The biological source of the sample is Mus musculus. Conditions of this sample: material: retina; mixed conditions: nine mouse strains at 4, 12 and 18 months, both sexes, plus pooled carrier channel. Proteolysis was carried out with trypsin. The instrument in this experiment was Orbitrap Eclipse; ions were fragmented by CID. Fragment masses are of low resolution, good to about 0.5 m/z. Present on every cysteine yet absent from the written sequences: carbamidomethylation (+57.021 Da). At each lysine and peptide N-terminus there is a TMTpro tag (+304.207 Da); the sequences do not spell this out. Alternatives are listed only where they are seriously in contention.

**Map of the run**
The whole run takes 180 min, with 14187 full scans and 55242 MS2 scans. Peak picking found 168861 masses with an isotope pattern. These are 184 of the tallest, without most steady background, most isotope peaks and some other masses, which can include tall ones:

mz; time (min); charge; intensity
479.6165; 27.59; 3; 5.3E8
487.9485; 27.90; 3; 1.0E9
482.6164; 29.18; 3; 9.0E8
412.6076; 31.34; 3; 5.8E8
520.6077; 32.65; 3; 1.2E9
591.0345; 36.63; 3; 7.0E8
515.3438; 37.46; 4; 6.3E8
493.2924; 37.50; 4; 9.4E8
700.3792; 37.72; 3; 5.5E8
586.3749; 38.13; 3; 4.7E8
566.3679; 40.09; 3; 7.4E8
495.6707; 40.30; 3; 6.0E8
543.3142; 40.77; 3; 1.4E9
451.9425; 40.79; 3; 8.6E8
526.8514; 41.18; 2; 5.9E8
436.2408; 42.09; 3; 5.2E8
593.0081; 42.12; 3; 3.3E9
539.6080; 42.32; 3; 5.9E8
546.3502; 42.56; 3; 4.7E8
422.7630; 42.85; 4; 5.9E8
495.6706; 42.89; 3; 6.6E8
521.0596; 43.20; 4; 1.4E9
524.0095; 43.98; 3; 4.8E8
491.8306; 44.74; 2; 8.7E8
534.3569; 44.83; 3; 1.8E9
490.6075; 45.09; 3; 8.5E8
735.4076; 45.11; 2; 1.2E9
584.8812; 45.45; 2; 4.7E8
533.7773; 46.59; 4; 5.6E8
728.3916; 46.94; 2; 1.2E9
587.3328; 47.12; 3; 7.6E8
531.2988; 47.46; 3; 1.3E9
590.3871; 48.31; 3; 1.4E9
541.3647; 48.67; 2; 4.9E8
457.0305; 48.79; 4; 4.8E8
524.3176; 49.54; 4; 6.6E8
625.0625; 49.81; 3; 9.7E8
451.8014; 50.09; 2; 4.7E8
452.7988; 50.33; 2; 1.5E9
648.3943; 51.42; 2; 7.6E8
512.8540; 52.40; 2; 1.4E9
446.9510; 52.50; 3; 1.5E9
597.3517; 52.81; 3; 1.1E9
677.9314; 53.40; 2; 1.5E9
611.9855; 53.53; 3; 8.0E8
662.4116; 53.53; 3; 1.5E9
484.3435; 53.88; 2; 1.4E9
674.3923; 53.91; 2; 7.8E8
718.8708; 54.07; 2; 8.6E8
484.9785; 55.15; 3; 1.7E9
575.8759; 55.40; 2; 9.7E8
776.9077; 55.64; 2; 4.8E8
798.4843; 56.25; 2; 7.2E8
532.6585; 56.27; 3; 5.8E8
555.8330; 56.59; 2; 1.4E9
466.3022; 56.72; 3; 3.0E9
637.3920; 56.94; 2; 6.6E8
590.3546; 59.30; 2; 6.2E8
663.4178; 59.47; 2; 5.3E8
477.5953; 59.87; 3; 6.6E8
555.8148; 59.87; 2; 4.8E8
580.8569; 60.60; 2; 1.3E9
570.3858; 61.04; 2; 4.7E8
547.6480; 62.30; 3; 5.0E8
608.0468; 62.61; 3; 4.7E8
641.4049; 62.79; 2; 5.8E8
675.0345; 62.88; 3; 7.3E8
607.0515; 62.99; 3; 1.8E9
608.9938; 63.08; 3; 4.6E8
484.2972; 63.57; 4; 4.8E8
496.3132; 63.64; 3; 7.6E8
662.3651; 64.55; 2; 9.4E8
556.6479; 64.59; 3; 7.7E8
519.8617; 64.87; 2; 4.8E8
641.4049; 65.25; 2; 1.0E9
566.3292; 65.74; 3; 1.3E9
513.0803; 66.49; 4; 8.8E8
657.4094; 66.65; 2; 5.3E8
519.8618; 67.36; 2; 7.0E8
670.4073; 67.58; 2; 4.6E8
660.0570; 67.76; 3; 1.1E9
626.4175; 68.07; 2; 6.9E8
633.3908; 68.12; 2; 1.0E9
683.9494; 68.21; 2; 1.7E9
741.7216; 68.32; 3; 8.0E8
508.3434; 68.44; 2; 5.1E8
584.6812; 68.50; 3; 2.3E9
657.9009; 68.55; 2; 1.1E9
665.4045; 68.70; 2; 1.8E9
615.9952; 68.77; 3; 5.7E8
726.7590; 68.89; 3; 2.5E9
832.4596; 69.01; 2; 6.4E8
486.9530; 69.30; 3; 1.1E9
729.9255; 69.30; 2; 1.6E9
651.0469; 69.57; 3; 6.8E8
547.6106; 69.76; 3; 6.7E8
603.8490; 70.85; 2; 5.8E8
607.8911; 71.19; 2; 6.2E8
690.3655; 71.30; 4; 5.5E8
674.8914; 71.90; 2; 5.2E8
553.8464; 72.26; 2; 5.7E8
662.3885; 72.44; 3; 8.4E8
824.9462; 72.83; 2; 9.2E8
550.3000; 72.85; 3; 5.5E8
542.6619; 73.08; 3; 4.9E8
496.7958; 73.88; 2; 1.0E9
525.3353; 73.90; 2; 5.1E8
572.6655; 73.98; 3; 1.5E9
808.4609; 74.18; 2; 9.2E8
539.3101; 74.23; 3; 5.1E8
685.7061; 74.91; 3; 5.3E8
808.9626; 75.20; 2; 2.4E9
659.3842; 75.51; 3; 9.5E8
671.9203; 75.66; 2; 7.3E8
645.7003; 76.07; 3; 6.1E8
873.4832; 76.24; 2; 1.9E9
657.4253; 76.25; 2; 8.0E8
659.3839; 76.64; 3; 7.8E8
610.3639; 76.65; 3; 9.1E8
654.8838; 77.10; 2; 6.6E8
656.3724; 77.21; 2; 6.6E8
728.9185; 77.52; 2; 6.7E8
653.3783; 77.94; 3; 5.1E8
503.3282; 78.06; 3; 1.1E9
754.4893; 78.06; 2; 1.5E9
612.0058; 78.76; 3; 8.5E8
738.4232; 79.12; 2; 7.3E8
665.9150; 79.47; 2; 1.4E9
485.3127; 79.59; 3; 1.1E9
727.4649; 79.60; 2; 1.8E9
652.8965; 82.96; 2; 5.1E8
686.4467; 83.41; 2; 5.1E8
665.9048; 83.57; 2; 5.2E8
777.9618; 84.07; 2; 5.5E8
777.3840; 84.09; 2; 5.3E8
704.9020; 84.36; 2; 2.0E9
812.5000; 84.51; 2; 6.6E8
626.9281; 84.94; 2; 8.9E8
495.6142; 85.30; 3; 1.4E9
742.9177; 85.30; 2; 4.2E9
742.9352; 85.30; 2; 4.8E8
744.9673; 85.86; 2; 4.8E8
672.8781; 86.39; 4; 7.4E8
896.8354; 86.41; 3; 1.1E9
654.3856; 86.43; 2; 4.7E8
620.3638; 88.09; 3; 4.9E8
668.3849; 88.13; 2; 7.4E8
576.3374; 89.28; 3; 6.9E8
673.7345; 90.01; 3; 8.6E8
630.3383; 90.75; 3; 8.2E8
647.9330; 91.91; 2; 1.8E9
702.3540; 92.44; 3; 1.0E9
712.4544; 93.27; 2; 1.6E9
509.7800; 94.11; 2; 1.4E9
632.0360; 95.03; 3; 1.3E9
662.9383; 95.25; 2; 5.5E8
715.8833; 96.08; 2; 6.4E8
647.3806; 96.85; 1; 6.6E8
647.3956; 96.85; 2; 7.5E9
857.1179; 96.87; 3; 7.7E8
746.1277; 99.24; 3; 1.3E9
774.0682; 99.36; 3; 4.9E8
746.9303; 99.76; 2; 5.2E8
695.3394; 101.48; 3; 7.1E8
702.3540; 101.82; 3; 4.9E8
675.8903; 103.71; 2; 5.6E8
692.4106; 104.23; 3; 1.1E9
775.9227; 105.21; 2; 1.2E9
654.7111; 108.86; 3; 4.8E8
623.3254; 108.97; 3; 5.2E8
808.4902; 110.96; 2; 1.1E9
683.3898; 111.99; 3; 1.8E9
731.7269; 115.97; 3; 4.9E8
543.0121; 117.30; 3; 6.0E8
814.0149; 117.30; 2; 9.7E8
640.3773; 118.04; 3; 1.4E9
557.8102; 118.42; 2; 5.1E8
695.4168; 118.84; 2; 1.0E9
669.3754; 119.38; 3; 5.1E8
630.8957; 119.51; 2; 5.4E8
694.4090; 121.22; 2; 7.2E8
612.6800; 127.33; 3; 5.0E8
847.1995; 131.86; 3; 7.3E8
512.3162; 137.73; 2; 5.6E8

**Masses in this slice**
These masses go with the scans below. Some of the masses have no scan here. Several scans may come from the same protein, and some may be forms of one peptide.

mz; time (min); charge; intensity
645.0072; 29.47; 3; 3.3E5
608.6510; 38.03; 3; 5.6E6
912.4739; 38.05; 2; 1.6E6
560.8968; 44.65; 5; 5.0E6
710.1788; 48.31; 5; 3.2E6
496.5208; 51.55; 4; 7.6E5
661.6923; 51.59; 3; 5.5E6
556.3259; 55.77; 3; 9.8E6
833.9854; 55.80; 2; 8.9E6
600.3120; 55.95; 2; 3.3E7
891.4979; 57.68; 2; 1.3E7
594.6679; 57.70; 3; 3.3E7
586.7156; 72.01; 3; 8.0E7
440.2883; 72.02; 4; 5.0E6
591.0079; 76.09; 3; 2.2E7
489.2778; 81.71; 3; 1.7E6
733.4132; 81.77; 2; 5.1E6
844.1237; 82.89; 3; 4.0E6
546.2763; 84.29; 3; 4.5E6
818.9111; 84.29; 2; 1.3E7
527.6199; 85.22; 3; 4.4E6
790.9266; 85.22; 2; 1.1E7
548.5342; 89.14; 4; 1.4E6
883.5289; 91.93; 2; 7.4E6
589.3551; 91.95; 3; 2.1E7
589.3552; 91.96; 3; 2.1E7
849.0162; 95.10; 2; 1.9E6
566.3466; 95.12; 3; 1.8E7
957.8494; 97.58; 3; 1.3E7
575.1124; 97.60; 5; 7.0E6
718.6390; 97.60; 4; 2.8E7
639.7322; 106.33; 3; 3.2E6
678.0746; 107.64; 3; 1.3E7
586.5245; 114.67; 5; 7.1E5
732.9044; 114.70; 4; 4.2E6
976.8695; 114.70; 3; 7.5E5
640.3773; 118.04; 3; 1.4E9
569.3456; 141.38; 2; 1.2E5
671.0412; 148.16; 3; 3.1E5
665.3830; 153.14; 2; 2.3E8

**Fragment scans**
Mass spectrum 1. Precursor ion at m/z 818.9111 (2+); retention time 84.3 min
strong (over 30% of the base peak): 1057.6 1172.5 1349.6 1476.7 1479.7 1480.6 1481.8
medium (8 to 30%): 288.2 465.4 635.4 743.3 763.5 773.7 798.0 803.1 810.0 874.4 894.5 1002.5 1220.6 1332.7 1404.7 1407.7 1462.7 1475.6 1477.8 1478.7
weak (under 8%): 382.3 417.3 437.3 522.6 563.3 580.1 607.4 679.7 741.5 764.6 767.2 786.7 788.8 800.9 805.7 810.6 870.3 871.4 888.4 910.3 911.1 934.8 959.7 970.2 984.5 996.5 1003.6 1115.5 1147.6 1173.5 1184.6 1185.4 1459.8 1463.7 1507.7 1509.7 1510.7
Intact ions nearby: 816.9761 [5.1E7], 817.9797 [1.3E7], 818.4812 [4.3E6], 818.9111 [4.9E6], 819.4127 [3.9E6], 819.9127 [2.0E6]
Possible peptides:
* CGIQMYYELR, probability 99%
Peak annotations:
- 288.2: y2 +LR
- 417.3: y3 +E
- 743.3: y5 +YY
- 874.4: y6 +M
- 1002.5: y7 +Q
- 1115.5: y8 +I
- 1172.5: y9 +G
- 465.4: b1 +C
- 635.4: b3 +GI
- 763.5: b4 +Q
- 894.5: b5 +M
- 1057.6: b6 +Y
- 1220.6: b7 +Y
- 1349.6: b8 +E
- 1462.7: b9 +L
- 563.3: y4-17
- 984.5: y7-18
- 1332.7: b8-17
- 437.3: a1
- 607.4: a3
- 810.0: precursor-18(2+)
- 764.6: b4 isotope
- 1003.6: y7 isotope
- 1173.5: y9 isotope
- 1463.7: b9 isotope

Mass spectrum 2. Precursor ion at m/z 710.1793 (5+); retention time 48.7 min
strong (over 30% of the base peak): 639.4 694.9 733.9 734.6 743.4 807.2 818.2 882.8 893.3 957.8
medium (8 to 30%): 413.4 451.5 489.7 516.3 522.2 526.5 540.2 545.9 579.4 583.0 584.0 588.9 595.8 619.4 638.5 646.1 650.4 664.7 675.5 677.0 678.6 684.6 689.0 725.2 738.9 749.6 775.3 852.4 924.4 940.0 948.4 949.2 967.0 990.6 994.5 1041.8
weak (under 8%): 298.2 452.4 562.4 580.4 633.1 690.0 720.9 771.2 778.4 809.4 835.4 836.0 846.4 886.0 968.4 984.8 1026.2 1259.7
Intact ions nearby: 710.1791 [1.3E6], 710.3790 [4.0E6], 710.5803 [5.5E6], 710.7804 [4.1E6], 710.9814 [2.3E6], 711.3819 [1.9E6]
Possible peptides:
* ADAGKDAN[+0.9840]NPAENGDAKTDQAQK, probability 65%
* ADAGKDANN[+0.9840]PAENGDAKTDQAQK, probability 15%
Peak annotations under the best match:
- 451.5: y1 +K
- 579.4: y2 +Q
- 650.4: y3 +A
- 778.4: y4 +Q
- 994.5: y6 +TD
- 749.6: y8(2+) +AK
- 807.2: y9(2+) +D
- 835.4: y10(2+) +G
- 638.5: y12(3+) +EN
- 619.4: b4
- 526.5: b5(2+) +K
- 584.0: b6(2+) +D
- 677.0: b8(2+) +AN[+0.9840]
- 733.9: b9(2+) +N
- 818.2: b11(2+) +PA
- 882.8: b12(2+) +E
- 968.4: b14(2+) +NG
- 452.4: y1 isotope
- 580.4: y2 isotope

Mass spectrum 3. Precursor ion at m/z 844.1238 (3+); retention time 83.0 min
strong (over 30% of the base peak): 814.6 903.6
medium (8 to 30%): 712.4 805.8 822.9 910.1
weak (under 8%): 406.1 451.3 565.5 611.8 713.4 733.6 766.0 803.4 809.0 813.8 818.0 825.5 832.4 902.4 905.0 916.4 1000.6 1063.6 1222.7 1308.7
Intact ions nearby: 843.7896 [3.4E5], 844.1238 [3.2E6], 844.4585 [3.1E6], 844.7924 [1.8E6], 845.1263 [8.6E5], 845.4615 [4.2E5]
Possible peptides:
* QGQDVAPPPNPGDQIFNK, probability 99%
Peak annotations:
- 565.5: y2 +NK
- 712.4: y3 +F
- 825.5: y4 +I
- 1222.7: y8
- 611.8: y8(2+)
- 766.0: y11(2+) +PPN
- 814.6: y12(2+) +P
- 832.4: b5
- 903.6: b6 +A
- 1000.6: b7 +P
- 1308.7: b10 +PPN
- 910.1: b15(2+)
- 805.8: y12-18(2+) or y12-17(2+)
- 713.4: y3 isotope

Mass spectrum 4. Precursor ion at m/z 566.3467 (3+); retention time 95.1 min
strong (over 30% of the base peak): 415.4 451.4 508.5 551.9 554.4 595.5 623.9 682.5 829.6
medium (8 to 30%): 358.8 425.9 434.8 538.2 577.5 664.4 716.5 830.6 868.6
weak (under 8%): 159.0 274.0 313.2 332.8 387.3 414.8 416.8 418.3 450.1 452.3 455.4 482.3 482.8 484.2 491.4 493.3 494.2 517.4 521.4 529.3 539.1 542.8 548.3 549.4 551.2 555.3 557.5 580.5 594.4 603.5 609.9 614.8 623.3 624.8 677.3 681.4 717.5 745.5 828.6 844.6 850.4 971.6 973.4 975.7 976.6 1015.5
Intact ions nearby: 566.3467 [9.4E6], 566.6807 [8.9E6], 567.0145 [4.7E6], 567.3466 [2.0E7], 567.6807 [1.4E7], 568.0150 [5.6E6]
Possible peptides:
* GQILLWSGSK, probability 99%
Peak annotations:
- 451.4: y1 +K
- 538.2: y2 +S
- 595.5: y3 +G
- 682.5: y4 +S
- 868.6: y5 +W
- 434.8: y5(2+)
- 491.4: y6(2+) +L
- 603.5: b3 +GQI
- 716.5: b4 +L
- 358.8: b4(2+)
- 829.6: b5 +L
- 415.4: b5(2+)
- 1015.5: b6 +W
- 508.5: b6(2+)
- 551.9: b7(2+) +S
- 580.5: b8(2+) +G
- 623.9: b9(2+) +S
- 521.4: y2-17
- 577.5: y3-18
- 664.4: y4-18
- 425.9: y5-18(2+)
- 159.0: immonium W
- 452.3: y1 isotope
- 539.1: y2 isotope
- 717.5: b4 isotope
- 830.6: b5 isotope

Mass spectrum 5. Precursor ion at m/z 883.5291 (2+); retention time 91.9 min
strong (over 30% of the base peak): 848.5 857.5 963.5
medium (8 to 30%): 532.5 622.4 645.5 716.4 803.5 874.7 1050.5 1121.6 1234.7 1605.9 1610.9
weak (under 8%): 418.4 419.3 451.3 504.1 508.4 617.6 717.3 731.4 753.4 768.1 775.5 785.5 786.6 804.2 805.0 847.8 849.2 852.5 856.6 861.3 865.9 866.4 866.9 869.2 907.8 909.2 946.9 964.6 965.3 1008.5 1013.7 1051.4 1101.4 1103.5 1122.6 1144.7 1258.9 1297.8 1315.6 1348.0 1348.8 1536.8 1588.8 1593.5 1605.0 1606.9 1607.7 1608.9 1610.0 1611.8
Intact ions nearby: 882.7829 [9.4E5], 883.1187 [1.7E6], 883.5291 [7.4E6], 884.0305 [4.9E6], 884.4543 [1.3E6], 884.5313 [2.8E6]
Possible peptides:
* NILASPIMNGK, probability 99%
Peak annotations:
- 451.3: y1 +K
- 508.4: y2 +G
- 622.4: y3 +N
- 753.4: y4 +M
- 866.4: y5 +I
- 963.5: y6 +P
- 1050.5: y7 +S
- 1121.6: y8 +A
- 1234.7: y9 +L
- 1348.0: y10 +I
- 419.3: b1 +N
- 532.5: b2 +I
- 645.5: b3 +L
- 716.4: b4 +A
- 803.5: b5 +S
- 1013.7: b7 +PI
- 1144.7: b8 +M
- 1258.9: b9 +N
- 785.5: b5-18
- 1297.8: b10-18
- 617.6: a3
- 874.7: precursor-18(2+)
- 717.3: b4 isotope
- 964.6: y6 isotope
- 1051.4: y7 isotope
- 1122.6: y8 isotope
- 1348.8: y10 isotope

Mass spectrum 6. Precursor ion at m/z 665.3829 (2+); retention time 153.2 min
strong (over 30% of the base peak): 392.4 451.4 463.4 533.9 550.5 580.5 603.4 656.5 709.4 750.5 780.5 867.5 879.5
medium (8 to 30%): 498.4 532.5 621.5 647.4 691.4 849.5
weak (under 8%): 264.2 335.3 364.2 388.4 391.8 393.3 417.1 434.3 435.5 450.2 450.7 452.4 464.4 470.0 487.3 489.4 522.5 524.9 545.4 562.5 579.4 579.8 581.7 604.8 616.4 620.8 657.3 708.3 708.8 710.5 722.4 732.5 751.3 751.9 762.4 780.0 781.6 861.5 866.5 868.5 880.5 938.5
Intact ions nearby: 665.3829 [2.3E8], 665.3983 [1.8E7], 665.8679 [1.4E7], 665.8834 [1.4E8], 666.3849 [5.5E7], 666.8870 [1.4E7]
Possible peptides: no confident match

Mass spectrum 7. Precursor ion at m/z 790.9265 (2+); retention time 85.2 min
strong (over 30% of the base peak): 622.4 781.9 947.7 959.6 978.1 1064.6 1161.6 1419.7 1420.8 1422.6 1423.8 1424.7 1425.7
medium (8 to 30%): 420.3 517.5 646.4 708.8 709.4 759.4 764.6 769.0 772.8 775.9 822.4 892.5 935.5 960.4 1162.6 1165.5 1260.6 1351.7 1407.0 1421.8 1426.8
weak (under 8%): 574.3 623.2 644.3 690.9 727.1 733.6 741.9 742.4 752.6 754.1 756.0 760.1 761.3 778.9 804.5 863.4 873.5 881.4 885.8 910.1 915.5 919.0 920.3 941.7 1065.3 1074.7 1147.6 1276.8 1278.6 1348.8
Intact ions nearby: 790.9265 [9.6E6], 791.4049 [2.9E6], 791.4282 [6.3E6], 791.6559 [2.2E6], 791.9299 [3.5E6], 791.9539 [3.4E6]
Possible peptides:
* DSDSILETLQR, probability 99%
Peak annotations:
- 517.5: y4
- 646.4: y5 +E
- 759.4: y6 +L
- 959.6: y8 +SI
- 1074.7: y9 +D
- 1161.6: y10 +S
- 420.3: b1 +D
- 622.4: b3 +SD
- 709.4: b4 +S
- 822.4: b5 +I
- 935.5: b6 +L
- 1064.6: b7 +E
- 1165.5: b8 +T
- 1278.6: b9 +L
- 742.4: y6-17
- 804.5: b5-18
- 1147.6: b8-18
- 1260.6: b9-18
- 781.9: precursor-18(2+)
- 623.2: b3 isotope
- 1162.6: y10 isotope

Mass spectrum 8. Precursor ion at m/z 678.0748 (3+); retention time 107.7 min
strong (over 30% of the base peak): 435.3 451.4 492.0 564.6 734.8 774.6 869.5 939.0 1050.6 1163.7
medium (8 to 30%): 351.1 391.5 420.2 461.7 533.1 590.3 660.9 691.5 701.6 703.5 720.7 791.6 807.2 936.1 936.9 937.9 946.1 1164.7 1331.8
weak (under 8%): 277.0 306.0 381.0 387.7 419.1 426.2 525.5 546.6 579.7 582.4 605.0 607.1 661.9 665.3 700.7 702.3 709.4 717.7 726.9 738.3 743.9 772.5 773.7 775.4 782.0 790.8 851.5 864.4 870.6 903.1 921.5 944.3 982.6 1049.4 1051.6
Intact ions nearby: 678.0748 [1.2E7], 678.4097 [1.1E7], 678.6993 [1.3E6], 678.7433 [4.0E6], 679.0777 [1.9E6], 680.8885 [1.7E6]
Possible peptides:
* DLGLAFEIPAHIK, probability 99%
Peak annotations:
- 451.4: y1 +K
- 564.6: y2 +I
- 701.6: y3 +H
- 772.5: y4 +A
- 869.5: y5 +P
- 435.3: y5(2+)
- 982.6: y6 +I
- 492.0: y6(2+)
- 807.2: y12(2+)
- 420.2: b1 +D
- 590.3: b3 +LG
- 703.5: b4 +L
- 774.6: b5 +A
- 921.5: b6 +F
- 461.7: b6(2+)
- 1050.6: b7 +E
- 1163.7: b8 +I
- 582.4: b8(2+)
- 1331.8: b10 +PA
- 734.8: b11(2+) +H
- 791.6: b12(2+) +I
- 851.5: y5-18
- 775.4: b5 isotope
- 870.6: y5 isotope
- 1051.6: b7 isotope
- 1164.7: b8 isotope

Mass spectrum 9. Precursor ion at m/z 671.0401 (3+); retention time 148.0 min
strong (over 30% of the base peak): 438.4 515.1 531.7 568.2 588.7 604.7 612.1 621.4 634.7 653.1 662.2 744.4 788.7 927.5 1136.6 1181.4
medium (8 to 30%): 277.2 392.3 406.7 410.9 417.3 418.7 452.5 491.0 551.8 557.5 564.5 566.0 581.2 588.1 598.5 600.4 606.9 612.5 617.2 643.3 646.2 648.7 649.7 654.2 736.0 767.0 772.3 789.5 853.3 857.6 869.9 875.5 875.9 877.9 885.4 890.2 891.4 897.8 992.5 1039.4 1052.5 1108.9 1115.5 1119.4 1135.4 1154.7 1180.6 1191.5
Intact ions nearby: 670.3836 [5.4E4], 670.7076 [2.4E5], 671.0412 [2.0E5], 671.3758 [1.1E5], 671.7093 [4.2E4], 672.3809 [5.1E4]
Possible peptides: unassigned

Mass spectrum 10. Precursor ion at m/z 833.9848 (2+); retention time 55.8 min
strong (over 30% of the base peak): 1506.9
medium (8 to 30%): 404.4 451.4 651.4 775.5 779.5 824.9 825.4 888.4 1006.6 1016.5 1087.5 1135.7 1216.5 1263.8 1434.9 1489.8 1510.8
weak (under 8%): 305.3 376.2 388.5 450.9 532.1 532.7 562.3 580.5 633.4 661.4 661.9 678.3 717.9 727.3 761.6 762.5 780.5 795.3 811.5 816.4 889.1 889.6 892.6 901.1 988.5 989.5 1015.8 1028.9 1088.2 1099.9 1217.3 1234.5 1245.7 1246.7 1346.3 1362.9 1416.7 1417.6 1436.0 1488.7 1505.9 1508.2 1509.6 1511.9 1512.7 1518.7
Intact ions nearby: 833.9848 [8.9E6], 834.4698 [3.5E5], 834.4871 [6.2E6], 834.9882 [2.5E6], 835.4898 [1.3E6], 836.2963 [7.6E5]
Possible peptides:
* VQENLQAEK, probability 99%
Peak annotations:
- 451.4: y1 +K
- 580.5: y2 +E
- 651.4: y3 +A
- 779.5: y4 +Q
- 892.6: y5 +L
- 1006.6: y6 +N
- 1135.7: y7 +E
- 1263.8: y8 +Q
- 404.4: b1 +V
- 661.4: b3 +QE
- 775.5: b4 +N
- 888.4: b5 +L
- 1016.5: b6 +Q
- 1087.5: b7 +A
- 1216.5: b8 +E
- 562.3: y2-18
- 761.6: y4-18
- 762.5: y4-17
- 1245.7: y8-18
- 1246.7: y8-17
- 376.2: a1
- 824.9: precursor-18(2+)
- 780.5: y4 isotope
- 1217.3: b8 isotope

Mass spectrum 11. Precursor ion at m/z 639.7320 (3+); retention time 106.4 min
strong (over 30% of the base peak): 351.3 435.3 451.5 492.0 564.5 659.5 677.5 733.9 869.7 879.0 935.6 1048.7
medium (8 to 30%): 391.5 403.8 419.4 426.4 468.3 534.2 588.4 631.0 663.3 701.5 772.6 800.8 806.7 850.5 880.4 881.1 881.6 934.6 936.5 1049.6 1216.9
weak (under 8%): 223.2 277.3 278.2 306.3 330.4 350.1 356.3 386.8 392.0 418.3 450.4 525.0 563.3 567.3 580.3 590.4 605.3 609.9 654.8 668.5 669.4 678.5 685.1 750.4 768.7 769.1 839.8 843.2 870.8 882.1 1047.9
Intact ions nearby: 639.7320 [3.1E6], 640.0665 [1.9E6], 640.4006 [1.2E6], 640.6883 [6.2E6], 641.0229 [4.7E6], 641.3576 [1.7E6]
Against scan 8, this peptide measures about 115.03 Da lighter. Recurring here: that scan's y1, y2, y3, y4, y5, y5(2+) and y6(2+). Moved by the same mass: that scan's b4 to 588.4 (b3 here), b5 to 659.5 (b4 here), b6 to 806.7 (b5 here), b7 to 935.6 (b6 here), b8 to 1048.7 (b7 here).
Possible peptides:
* LGLAFEIPAHIK, probability 99%
Peak annotations:
- 451.5: y1 +K
- 564.5: y2 +I
- 701.5: y3 +H
- 351.3: y3(2+)
- 772.6: y4 +A
- 869.7: y5 +P
- 435.3: y5(2+)
- 492.0: y6(2+) +I
- 750.4: y11(2+)
- 418.3: b1 +L
- 588.4: b3 +GL
- 659.5: b4 +A
- 806.7: b5 +F
- 935.6: b6 +E
- 468.3: b6(2+)
- 1048.7: b7 +I
- 525.0: b7(2+)
- 1216.9: b9 +PA
- 677.5: b10(2+) +H
- 733.9: b11(2+) +I
- 668.5: b10-18(2+)
- 870.8: y5 isotope
- 936.5: b6 isotope
- 1049.6: b7 isotope

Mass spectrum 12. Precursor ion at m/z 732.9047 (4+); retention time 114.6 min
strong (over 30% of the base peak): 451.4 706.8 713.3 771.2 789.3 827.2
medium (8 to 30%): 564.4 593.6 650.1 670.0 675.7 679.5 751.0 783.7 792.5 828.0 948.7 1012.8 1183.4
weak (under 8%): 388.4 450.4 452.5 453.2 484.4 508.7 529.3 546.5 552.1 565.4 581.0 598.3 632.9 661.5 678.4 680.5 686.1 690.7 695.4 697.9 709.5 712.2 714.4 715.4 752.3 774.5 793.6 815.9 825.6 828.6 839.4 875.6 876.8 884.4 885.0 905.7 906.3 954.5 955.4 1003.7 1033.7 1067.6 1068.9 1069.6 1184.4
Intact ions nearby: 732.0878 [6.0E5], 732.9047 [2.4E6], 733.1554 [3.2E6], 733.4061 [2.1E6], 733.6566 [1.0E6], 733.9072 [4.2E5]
Possible peptides:
* N[+0.9840]GGHEADAQILELNQQLLDLK, probability 98%
Peak annotations:
- 451.4: y1 +K
- 564.4: y2 +L
- 679.5: y3 +D
- 792.5: y4 +L
- 905.7: y5 +L
- 529.3: b8(2+)
- 593.6: b9(2+) +Q
- 650.1: b10(2+) +I
- 706.8: b11(2+) +L
- 771.2: b12(2+) +E
- 827.2: b13(2+) +L
- 884.4: b14(2+) +N
- 948.7: b15(2+) +Q
- 1012.8: b16(2+) +Q
- 1183.4: b19(2+) +LLD
- 661.5: y3-18
- 774.5: y4-18
- 452.5: y1 isotope
- 565.4: y2 isotope
- 680.5: y3 isotope
- 793.6: y4 isotope

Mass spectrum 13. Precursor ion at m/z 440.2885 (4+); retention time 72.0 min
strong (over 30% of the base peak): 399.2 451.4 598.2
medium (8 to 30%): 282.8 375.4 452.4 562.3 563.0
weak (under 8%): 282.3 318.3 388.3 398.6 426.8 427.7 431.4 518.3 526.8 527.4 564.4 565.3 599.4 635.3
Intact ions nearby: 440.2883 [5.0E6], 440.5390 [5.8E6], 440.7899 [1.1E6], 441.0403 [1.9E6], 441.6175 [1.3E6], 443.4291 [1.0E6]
Possible peptides:
* SGLEKAIK, probability 98%
Peak annotations:
- 451.4: y1 +K
- 564.4: y2 +I
- 282.8: y2(2+)
- 318.3: y3(2+) +A
- 598.2: b6(2+)
- 562.3: b3 or b5(2+)
- 452.4: y1 isotope
- 565.3: y2 isotope

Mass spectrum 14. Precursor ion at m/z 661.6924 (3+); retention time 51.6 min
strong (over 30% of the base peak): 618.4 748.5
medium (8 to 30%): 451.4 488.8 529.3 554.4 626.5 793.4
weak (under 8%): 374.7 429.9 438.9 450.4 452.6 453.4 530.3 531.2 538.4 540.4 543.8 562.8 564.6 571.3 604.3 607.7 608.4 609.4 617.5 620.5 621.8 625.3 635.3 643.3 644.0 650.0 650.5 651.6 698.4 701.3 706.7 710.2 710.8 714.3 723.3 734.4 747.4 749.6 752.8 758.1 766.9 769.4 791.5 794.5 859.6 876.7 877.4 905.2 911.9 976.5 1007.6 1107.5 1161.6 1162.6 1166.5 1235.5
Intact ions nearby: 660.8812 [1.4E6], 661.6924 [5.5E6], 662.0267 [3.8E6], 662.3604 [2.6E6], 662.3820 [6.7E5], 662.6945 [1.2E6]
Possible peptides:
* EHYGNAMQPSIK, probability 99%
Peak annotations:
- 451.4: y1 +K
- 564.6: y2 +I
- 651.6: y3 +S
- 748.5: y4 +P
- 876.7: y5 +Q
- 1007.6: y6 +M
- 571.3: b2 +EH
- 453.4: b5(2+) +YGN
- 488.8: b6(2+) +A
- 1107.5: b7 +M
- 554.4: b7(2+)
- 1235.5: b8 +Q
- 618.4: b8(2+)
- 859.6: y5-17
- 452.6: y1 isotope
- 749.6: y4 isotope

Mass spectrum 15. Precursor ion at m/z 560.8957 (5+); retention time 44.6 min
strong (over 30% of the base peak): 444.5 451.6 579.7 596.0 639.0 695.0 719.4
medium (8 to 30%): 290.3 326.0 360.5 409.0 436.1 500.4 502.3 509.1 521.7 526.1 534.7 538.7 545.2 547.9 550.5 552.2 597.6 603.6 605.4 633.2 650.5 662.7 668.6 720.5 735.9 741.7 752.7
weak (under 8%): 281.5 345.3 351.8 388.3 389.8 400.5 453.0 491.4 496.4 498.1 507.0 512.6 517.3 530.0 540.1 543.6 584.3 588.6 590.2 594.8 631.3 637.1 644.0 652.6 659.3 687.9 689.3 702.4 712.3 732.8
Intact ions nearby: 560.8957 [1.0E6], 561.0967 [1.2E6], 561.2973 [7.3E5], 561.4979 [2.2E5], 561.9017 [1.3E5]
Possible peptides:
* DANNPAEN[+0.9840]GDAKTDQAQK, probability 60%
* DANN[+0.9840]PAENGDAKTDQAQK, probability 20%
* DAN[+0.9840]NPAENGDAKTDQAQK, probability 5%
Peak annotations under the best match:
- 451.6: y1 +K
- 579.7: y2 +Q
- 290.3: y2(2+)
- 650.5: y3 +A
- 326.0: y3(2+)
- 538.7: y9(3+)
- 596.0: y11(3+) +N[+0.9840]G
- 639.0: y12(3+) +E
- 662.7: y13(3+) +A
- 695.0: y14(3+) +P
- 491.4: b2 +DA
- 605.4: b3 +N
- 719.4: b4 +N
- 444.5: b6(2+) +PA
- 720.5: b4 isotope

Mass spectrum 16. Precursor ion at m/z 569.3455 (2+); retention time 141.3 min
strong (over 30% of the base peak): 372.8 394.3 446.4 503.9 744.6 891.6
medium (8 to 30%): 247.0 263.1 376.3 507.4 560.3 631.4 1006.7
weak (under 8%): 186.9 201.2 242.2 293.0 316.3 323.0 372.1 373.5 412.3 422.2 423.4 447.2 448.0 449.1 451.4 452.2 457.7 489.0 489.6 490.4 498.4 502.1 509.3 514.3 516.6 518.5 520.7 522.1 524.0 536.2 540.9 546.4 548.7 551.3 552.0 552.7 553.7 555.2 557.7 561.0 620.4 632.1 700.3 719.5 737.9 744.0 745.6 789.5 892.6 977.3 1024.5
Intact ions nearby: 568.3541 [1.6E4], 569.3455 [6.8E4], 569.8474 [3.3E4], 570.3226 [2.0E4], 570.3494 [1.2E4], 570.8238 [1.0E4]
Possible peptides:
* NVLIFDL, probability 99%
Peak annotations:
- 247.0: y2 +DL
- 394.3: y3 +F
- 507.4: y4 +I
- 620.4: y5 +L
- 719.5: y6 +V
- 518.5: b2 +NV
- 631.4: b3 +L
- 744.6: b4 +I
- 891.6: b5 +F
- 1006.7: b6 +D
- 376.3: y3-18
- 490.4: a2
- 560.3: precursor-18(2+)
- 745.6: b4 isotope
- 892.6: b5 isotope

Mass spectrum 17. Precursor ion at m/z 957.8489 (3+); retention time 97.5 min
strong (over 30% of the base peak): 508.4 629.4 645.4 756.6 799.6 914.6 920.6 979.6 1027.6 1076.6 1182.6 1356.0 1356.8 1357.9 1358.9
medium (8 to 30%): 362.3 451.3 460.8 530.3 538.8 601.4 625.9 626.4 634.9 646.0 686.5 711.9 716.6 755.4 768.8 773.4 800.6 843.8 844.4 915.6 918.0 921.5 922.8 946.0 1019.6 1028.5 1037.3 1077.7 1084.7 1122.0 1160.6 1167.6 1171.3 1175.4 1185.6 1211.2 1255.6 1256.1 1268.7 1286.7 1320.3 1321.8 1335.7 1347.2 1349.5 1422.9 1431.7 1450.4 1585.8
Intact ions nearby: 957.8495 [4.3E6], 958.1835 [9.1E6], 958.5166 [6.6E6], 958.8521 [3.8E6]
Possible peptides:
* GPAVGIDLGTTYSCVGVFQHGK, probability 99%
Peak annotations:
- 451.3: y1 +K
- 508.4: y2 +G
- 645.4: y3 +H
- 773.4: y4 +Q
- 920.6: y5 +F
- 460.8: y5(2+)
- 1019.6: y6 +V
- 1076.6: y7 +G
- 538.8: y7(2+)
- 1335.7: y9 +CV
- 1422.9: y10 +S
- 711.9: y10(2+)
- 1585.8: y11 +Y
- 979.6: y15(2+)
- 1037.3: y16(2+) +D
- 1122.0: y18(2+) +GI
- 1255.6: y21(2+) +PAV
- 362.3: b1 +G
- 530.3: b3 +PA
- 629.4: b4 +V
- 686.5: b5 +G
- 799.6: b6 +I
- 914.6: b7 +D
- 1027.6: b8 +L
- 1084.7: b9 +G
- 1185.6: b10 +T
- 1286.7: b11 +T
- 768.8: b13(2+) +YS
- 1182.6: b20(2+)
- 1211.2: b21(2+) +G
- 755.4: y4-18
- 634.9: b11-18(2+)
- 716.6: b12-18(2+)
- 918.0: b16-18(2+)
- 800.6: b6 isotope
- 915.6: b7 isotope
- 921.5: y5 isotope
- 1028.5: b8 isotope
- 1077.7: y7 isotope

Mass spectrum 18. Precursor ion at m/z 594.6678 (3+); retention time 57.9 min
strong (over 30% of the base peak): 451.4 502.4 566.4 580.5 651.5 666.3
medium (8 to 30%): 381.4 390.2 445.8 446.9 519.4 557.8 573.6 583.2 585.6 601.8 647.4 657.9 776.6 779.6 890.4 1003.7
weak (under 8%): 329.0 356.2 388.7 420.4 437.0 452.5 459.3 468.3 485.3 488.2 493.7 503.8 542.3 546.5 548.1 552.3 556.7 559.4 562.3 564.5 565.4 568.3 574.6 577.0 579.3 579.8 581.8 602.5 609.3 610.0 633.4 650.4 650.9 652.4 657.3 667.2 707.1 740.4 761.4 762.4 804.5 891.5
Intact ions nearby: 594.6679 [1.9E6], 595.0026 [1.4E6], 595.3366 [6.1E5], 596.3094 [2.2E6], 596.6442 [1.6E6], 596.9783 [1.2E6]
Relative to scan 10, the neutral mass is about 115.03 Da heavier. Shared peaks include scan 10's y1, y2, y3 and y4. Moved by the same mass: that scan's b1 to 519.4 (b2 here), b3 to 776.6 (b4 here), b4 to 890.4 (b5 here), b5 to 1003.7 (b6 here).
Possible peptides:
* DVQENLQAEK, probability 99%
Peak annotations:
- 451.4: y1 +K
- 580.5: y2 +E
- 651.5: y3 +A
- 779.6: y4 +Q
- 420.4: b1 +D
- 519.4: b2 +V
- 647.4: b3 +Q
- 776.6: b4 +E
- 890.4: b5 +N
- 445.8: b5(2+)
- 1003.7: b6 +L
- 502.4: b6(2+)
- 566.4: b7(2+) +Q
- 601.8: b8(2+) +A
- 666.3: b9(2+) +E
- 633.4: y3-18
- 452.5: y1 isotope
- 652.4: y3 isotope
- 891.5: b5 isotope

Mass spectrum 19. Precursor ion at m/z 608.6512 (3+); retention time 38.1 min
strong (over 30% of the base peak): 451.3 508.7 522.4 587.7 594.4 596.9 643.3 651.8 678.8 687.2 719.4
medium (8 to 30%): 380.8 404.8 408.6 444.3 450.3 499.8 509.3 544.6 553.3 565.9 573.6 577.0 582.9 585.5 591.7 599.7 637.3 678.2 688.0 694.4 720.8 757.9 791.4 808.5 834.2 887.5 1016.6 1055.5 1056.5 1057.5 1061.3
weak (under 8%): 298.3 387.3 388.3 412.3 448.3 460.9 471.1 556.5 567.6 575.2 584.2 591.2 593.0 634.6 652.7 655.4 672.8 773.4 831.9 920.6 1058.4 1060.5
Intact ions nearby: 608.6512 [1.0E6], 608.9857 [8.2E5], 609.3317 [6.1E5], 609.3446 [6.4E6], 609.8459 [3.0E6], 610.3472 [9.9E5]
Possible peptides:
* DANNPAENGDAK, probability 99%
Peak annotations:
- 451.3: y1 +K
- 522.4: y2 +A
- 637.3: y3 +D
- 694.4: y4 +G
- 808.5: y5 +N
- 404.8: y5(2+)
- 553.3: y8(2+) +PAE
- 719.4: b4
- 887.5: b6 +PA
- 444.3: b6(2+)
- 1016.6: b7 +E
- 508.7: b7(2+)
- 565.9: b8(2+) +N
- 594.4: b9(2+) +G
- 651.8: b10(2+) +D
- 687.2: b11(2+) +A
- 791.4: y5-17
- 499.8: b7-18(2+)
- 585.5: b9-18(2+)

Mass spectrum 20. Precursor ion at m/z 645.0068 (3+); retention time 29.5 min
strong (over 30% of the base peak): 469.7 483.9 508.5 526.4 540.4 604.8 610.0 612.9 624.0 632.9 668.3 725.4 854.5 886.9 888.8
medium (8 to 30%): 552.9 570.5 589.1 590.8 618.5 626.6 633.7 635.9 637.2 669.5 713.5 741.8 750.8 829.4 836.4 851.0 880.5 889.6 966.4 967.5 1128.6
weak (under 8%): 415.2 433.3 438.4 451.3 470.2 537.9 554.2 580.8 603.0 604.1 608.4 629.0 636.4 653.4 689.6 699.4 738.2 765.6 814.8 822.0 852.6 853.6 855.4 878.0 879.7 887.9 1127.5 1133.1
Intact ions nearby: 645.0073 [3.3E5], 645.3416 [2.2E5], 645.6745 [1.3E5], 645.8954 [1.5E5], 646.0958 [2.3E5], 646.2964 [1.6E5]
Possible peptides:
* QHVCHIEGCGK, probability 99%
Peak annotations:
- 451.3: y1 +K
- 508.5: y2 +G
- 668.3: y3 +C
- 725.4: y4 +G
- 854.5: y5 +E
- 967.5: y6 +I
- 552.9: y7(2+) +H
- 632.9: y8(2+) +C
- 750.8: y10(2+) +HV
- 570.5: b2 +QH
- 829.4: b4 +VC
- 415.2: b4(2+)
- 966.4: b5 +H
- 483.9: b5(2+)
- 540.4: b6(2+) +I
- 604.8: b7(2+) +E
- 713.5: b9(2+) +GC
- 836.4: y5-18
- 741.8: b10(2+) or y10-18(2+)
- 855.4: y5 isotope

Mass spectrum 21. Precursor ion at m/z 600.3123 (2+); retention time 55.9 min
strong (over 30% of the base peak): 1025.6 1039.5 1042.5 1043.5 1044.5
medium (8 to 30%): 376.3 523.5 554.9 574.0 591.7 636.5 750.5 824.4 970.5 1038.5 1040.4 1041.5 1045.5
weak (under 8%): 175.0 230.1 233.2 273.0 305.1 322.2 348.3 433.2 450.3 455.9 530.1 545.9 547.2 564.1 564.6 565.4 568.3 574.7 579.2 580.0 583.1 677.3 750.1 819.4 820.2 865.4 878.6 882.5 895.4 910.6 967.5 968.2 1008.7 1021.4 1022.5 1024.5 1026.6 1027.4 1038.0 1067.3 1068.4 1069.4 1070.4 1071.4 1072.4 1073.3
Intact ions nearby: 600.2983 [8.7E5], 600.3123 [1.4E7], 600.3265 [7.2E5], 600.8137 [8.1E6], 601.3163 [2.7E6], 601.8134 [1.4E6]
Possible peptides:
* AFLNCDR, probability 99%
Peak annotations:
- 677.3: y5
- 824.4: y6 +F
- 376.3: b1 +A
- 523.5: b2 +F
- 636.5: b3 +L
- 750.5: b4 +N
- 910.6: b5 +C
- 1025.6: b6 +D
- 433.2: y3-17
- 547.2: y4-17
- 348.3: a1
- 591.7: precursor-18(2+)
- 1026.6: b6 isotope

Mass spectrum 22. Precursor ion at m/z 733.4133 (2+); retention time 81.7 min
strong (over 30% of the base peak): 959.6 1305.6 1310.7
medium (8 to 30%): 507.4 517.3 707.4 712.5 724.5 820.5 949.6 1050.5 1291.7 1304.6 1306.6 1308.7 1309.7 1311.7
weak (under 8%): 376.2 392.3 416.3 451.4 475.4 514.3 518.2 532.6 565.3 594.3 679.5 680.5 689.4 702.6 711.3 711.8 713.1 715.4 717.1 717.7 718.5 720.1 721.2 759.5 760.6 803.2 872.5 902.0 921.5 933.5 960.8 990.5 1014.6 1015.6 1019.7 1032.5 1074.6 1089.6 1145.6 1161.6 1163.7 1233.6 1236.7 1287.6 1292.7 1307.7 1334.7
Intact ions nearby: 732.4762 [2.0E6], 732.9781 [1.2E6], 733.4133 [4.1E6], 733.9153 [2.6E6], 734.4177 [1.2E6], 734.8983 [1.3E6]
Relative to scan 7, the neutral mass is about 115.03 Da lighter. Shared peaks include scan 7's y4, y6, y8 and y9. Moved by the same mass: that scan's b3 to 507.4 (b2 here), b4 to 594.3 (b3 here), b5 to 707.4 (b4 here), b6 to 820.5 (b5 here), b7 to 949.6 (b6 here).
Possible peptides:
* SDSILETLQR, probability 99%
Peak annotations:
- 416.3: y3 +LQR
- 517.3: y4 +T
- 759.5: y6 +LE
- 872.5: y7 +I
- 959.6: y8 +S
- 1074.6: y9 +D
- 392.3: b1 +S
- 507.4: b2 +D
- 594.3: b3 +S
- 707.4: b4 +I
- 820.5: b5 +L
- 949.6: b6 +E
- 1050.5: b7 +T
- 1163.7: b8 +L
- 1291.7: b9 +Q
- 689.4: b4-18
- 1032.5: b7-18
- 1145.6: b8-18
- 679.5: a4
- 724.5: precursor-18(2+)
- 518.2: y4 isotope
- 760.6: y6 isotope
- 960.8: y8 isotope
- 1292.7: b9 isotope

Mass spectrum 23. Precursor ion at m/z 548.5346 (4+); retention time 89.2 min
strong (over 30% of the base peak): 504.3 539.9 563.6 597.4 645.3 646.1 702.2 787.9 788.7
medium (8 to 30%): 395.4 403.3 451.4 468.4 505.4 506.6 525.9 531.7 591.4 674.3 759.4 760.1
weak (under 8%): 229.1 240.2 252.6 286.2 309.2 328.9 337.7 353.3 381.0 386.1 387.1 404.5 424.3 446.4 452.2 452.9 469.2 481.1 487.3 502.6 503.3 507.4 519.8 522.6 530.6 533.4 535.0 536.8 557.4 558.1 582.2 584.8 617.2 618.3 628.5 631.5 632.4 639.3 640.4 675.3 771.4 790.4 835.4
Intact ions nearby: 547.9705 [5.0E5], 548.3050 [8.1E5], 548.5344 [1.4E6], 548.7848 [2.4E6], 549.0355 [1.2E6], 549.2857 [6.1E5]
Possible peptides:
* FHEEITPMLDGITNNR, probability 99%
Peak annotations:
- 403.3: y3 +NNR
- 504.3: y4 +T
- 617.2: y5 +I
- 674.3: y6 +G
- 395.4: y7(2+) +D
- 531.7: b6(2+)
- 645.3: b8(2+) +PM
- 702.2: b9(2+) +L
- 759.4: b10(2+) +D
- 787.9: b11(2+) +G
- 771.4: y7-18
- 404.5: y3 isotope
- 505.4: y4 isotope
- 675.3: y6 isotope

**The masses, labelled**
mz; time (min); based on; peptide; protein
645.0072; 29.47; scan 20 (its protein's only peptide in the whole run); QHVCHIEGCGK; Sp4 (rests on one peptide)
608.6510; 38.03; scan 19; DANNPAENGDAK; Hmgn2
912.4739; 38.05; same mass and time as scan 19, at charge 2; DANNPAENGDAK; Hmgn2
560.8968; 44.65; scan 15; DANNPAEN[+0.9840]GDAKTDQAQK (site uncertain); Hmgn2
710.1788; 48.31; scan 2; ADAGKDAN[+0.9840]NPAENGDAKTDQAQK (uncertain); Hmgn2, if the peptide is right
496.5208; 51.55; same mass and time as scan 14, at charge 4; EHYGNAMQPSIK; Phyhipl
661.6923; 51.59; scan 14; EHYGNAMQPSIK; Phyhipl
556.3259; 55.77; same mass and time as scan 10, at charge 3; VQENLQAEK; Pde6a
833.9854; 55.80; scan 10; VQENLQAEK; Pde6a
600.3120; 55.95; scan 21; AFLNCDR; Pde6a
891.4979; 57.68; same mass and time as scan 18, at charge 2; DVQENLQAEK; Pde6a
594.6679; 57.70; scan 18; DVQENLQAEK; Pde6a
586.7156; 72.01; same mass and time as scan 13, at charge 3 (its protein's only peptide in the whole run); SGLEKAIK; Trip4 (rests on one peptide)
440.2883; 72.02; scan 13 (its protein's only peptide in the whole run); SGLEKAIK; Trip4 (rests on one peptide)
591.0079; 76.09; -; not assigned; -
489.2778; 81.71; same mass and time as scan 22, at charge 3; SDSILETLQR; Ndufv2
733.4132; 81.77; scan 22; SDSILETLQR; Ndufv2
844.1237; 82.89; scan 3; QGQDVAPPPNPGDQIFNK; Mapre3
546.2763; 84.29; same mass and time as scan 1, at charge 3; CGIQMYYELR; Pde6a
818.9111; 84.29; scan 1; CGIQMYYELR; Pde6a
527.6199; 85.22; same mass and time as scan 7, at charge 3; DSDSILETLQR; Ndufv2
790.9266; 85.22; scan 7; DSDSILETLQR; Ndufv2
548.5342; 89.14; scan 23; FHEEITPMLDGITNNR; Pde6a
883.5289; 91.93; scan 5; NILASPIMNGK; Pde6a
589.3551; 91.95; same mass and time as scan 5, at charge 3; NILASPIMNGK; Pde6a
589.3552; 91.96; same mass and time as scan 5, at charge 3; NILASPIMNGK; Pde6a
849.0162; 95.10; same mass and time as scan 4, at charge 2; GQILLWSGSK; Pde6a
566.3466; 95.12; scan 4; GQILLWSGSK; Pde6a
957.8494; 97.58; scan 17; GPAVGIDLGTTYSCVGVFQHGK; Hspa8
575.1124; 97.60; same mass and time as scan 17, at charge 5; GPAVGIDLGTTYSCVGVFQHGK; Hspa8
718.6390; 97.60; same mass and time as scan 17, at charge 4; GPAVGIDLGTTYSCVGVFQHGK; Hspa8
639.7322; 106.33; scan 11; LGLAFEIPAHIK; Ddx1
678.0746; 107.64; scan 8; DLGLAFEIPAHIK; Ddx1
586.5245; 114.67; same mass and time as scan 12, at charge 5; N[+0.9840]GGHEADAQILELNQQLLDLK; Mapre3
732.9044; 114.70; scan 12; N[+0.9840]GGHEADAQILELNQQLLDLK; Mapre3
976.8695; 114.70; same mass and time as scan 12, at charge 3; N[+0.9840]GGHEADAQILELNQQLLDLK; Mapre3
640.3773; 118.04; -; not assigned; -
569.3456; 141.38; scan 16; NVLIFDL; Hspa8 (or a close relative)
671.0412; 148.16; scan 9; not assigned; -
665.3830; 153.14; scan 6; not assigned; -

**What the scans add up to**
- Scans 1, 4, 5, 10, 18, 21 and 23: 7 peptides of Rod cGMP-specific 3',5'-cyclic phosphodiesterase subunit alpha (Pde6a, P27664). These scans cover residues 67-76, 176-186, 238-247, 268-274, 521-530 and 791-806 of its 859 residues.
- Scans 3 and 12: 2 peptides of Microtubule-associated protein RP/EB family member 3 (Mapre3, Q6PER3). These scans cover residues 131-148 and 193-213 of its 281 residues.
- Scans 7 and 22: 2 peptides of NADH dehydrogenase [ubiquinone] flavoprotein 2, mitochondrial (Ndufv2, Q9D6J6). These scans cover residues 143-153 of its 248 residues.
- Scans 8 and 11: 2 peptides of ATP-dependent RNA helicase DDX1 (Ddx1, Q91VR5). These scans cover residues 211-223 of its 740 residues.
- Scans 15 and 19: 2 peptides of Non-histone chromosomal protein HMG-17 (Hmgn2, P09602). These scans cover residues 65-82 of its 90 residues. Scan 2 may belong here too.
- Scans 16 and 17: 2 peptides of Heat shock cognate 71 kDa protein (Hspa8, P63017). These scans cover residues 4-25 and 194-200 of its 646 residues. 1 of the peptides could also come from a close relative.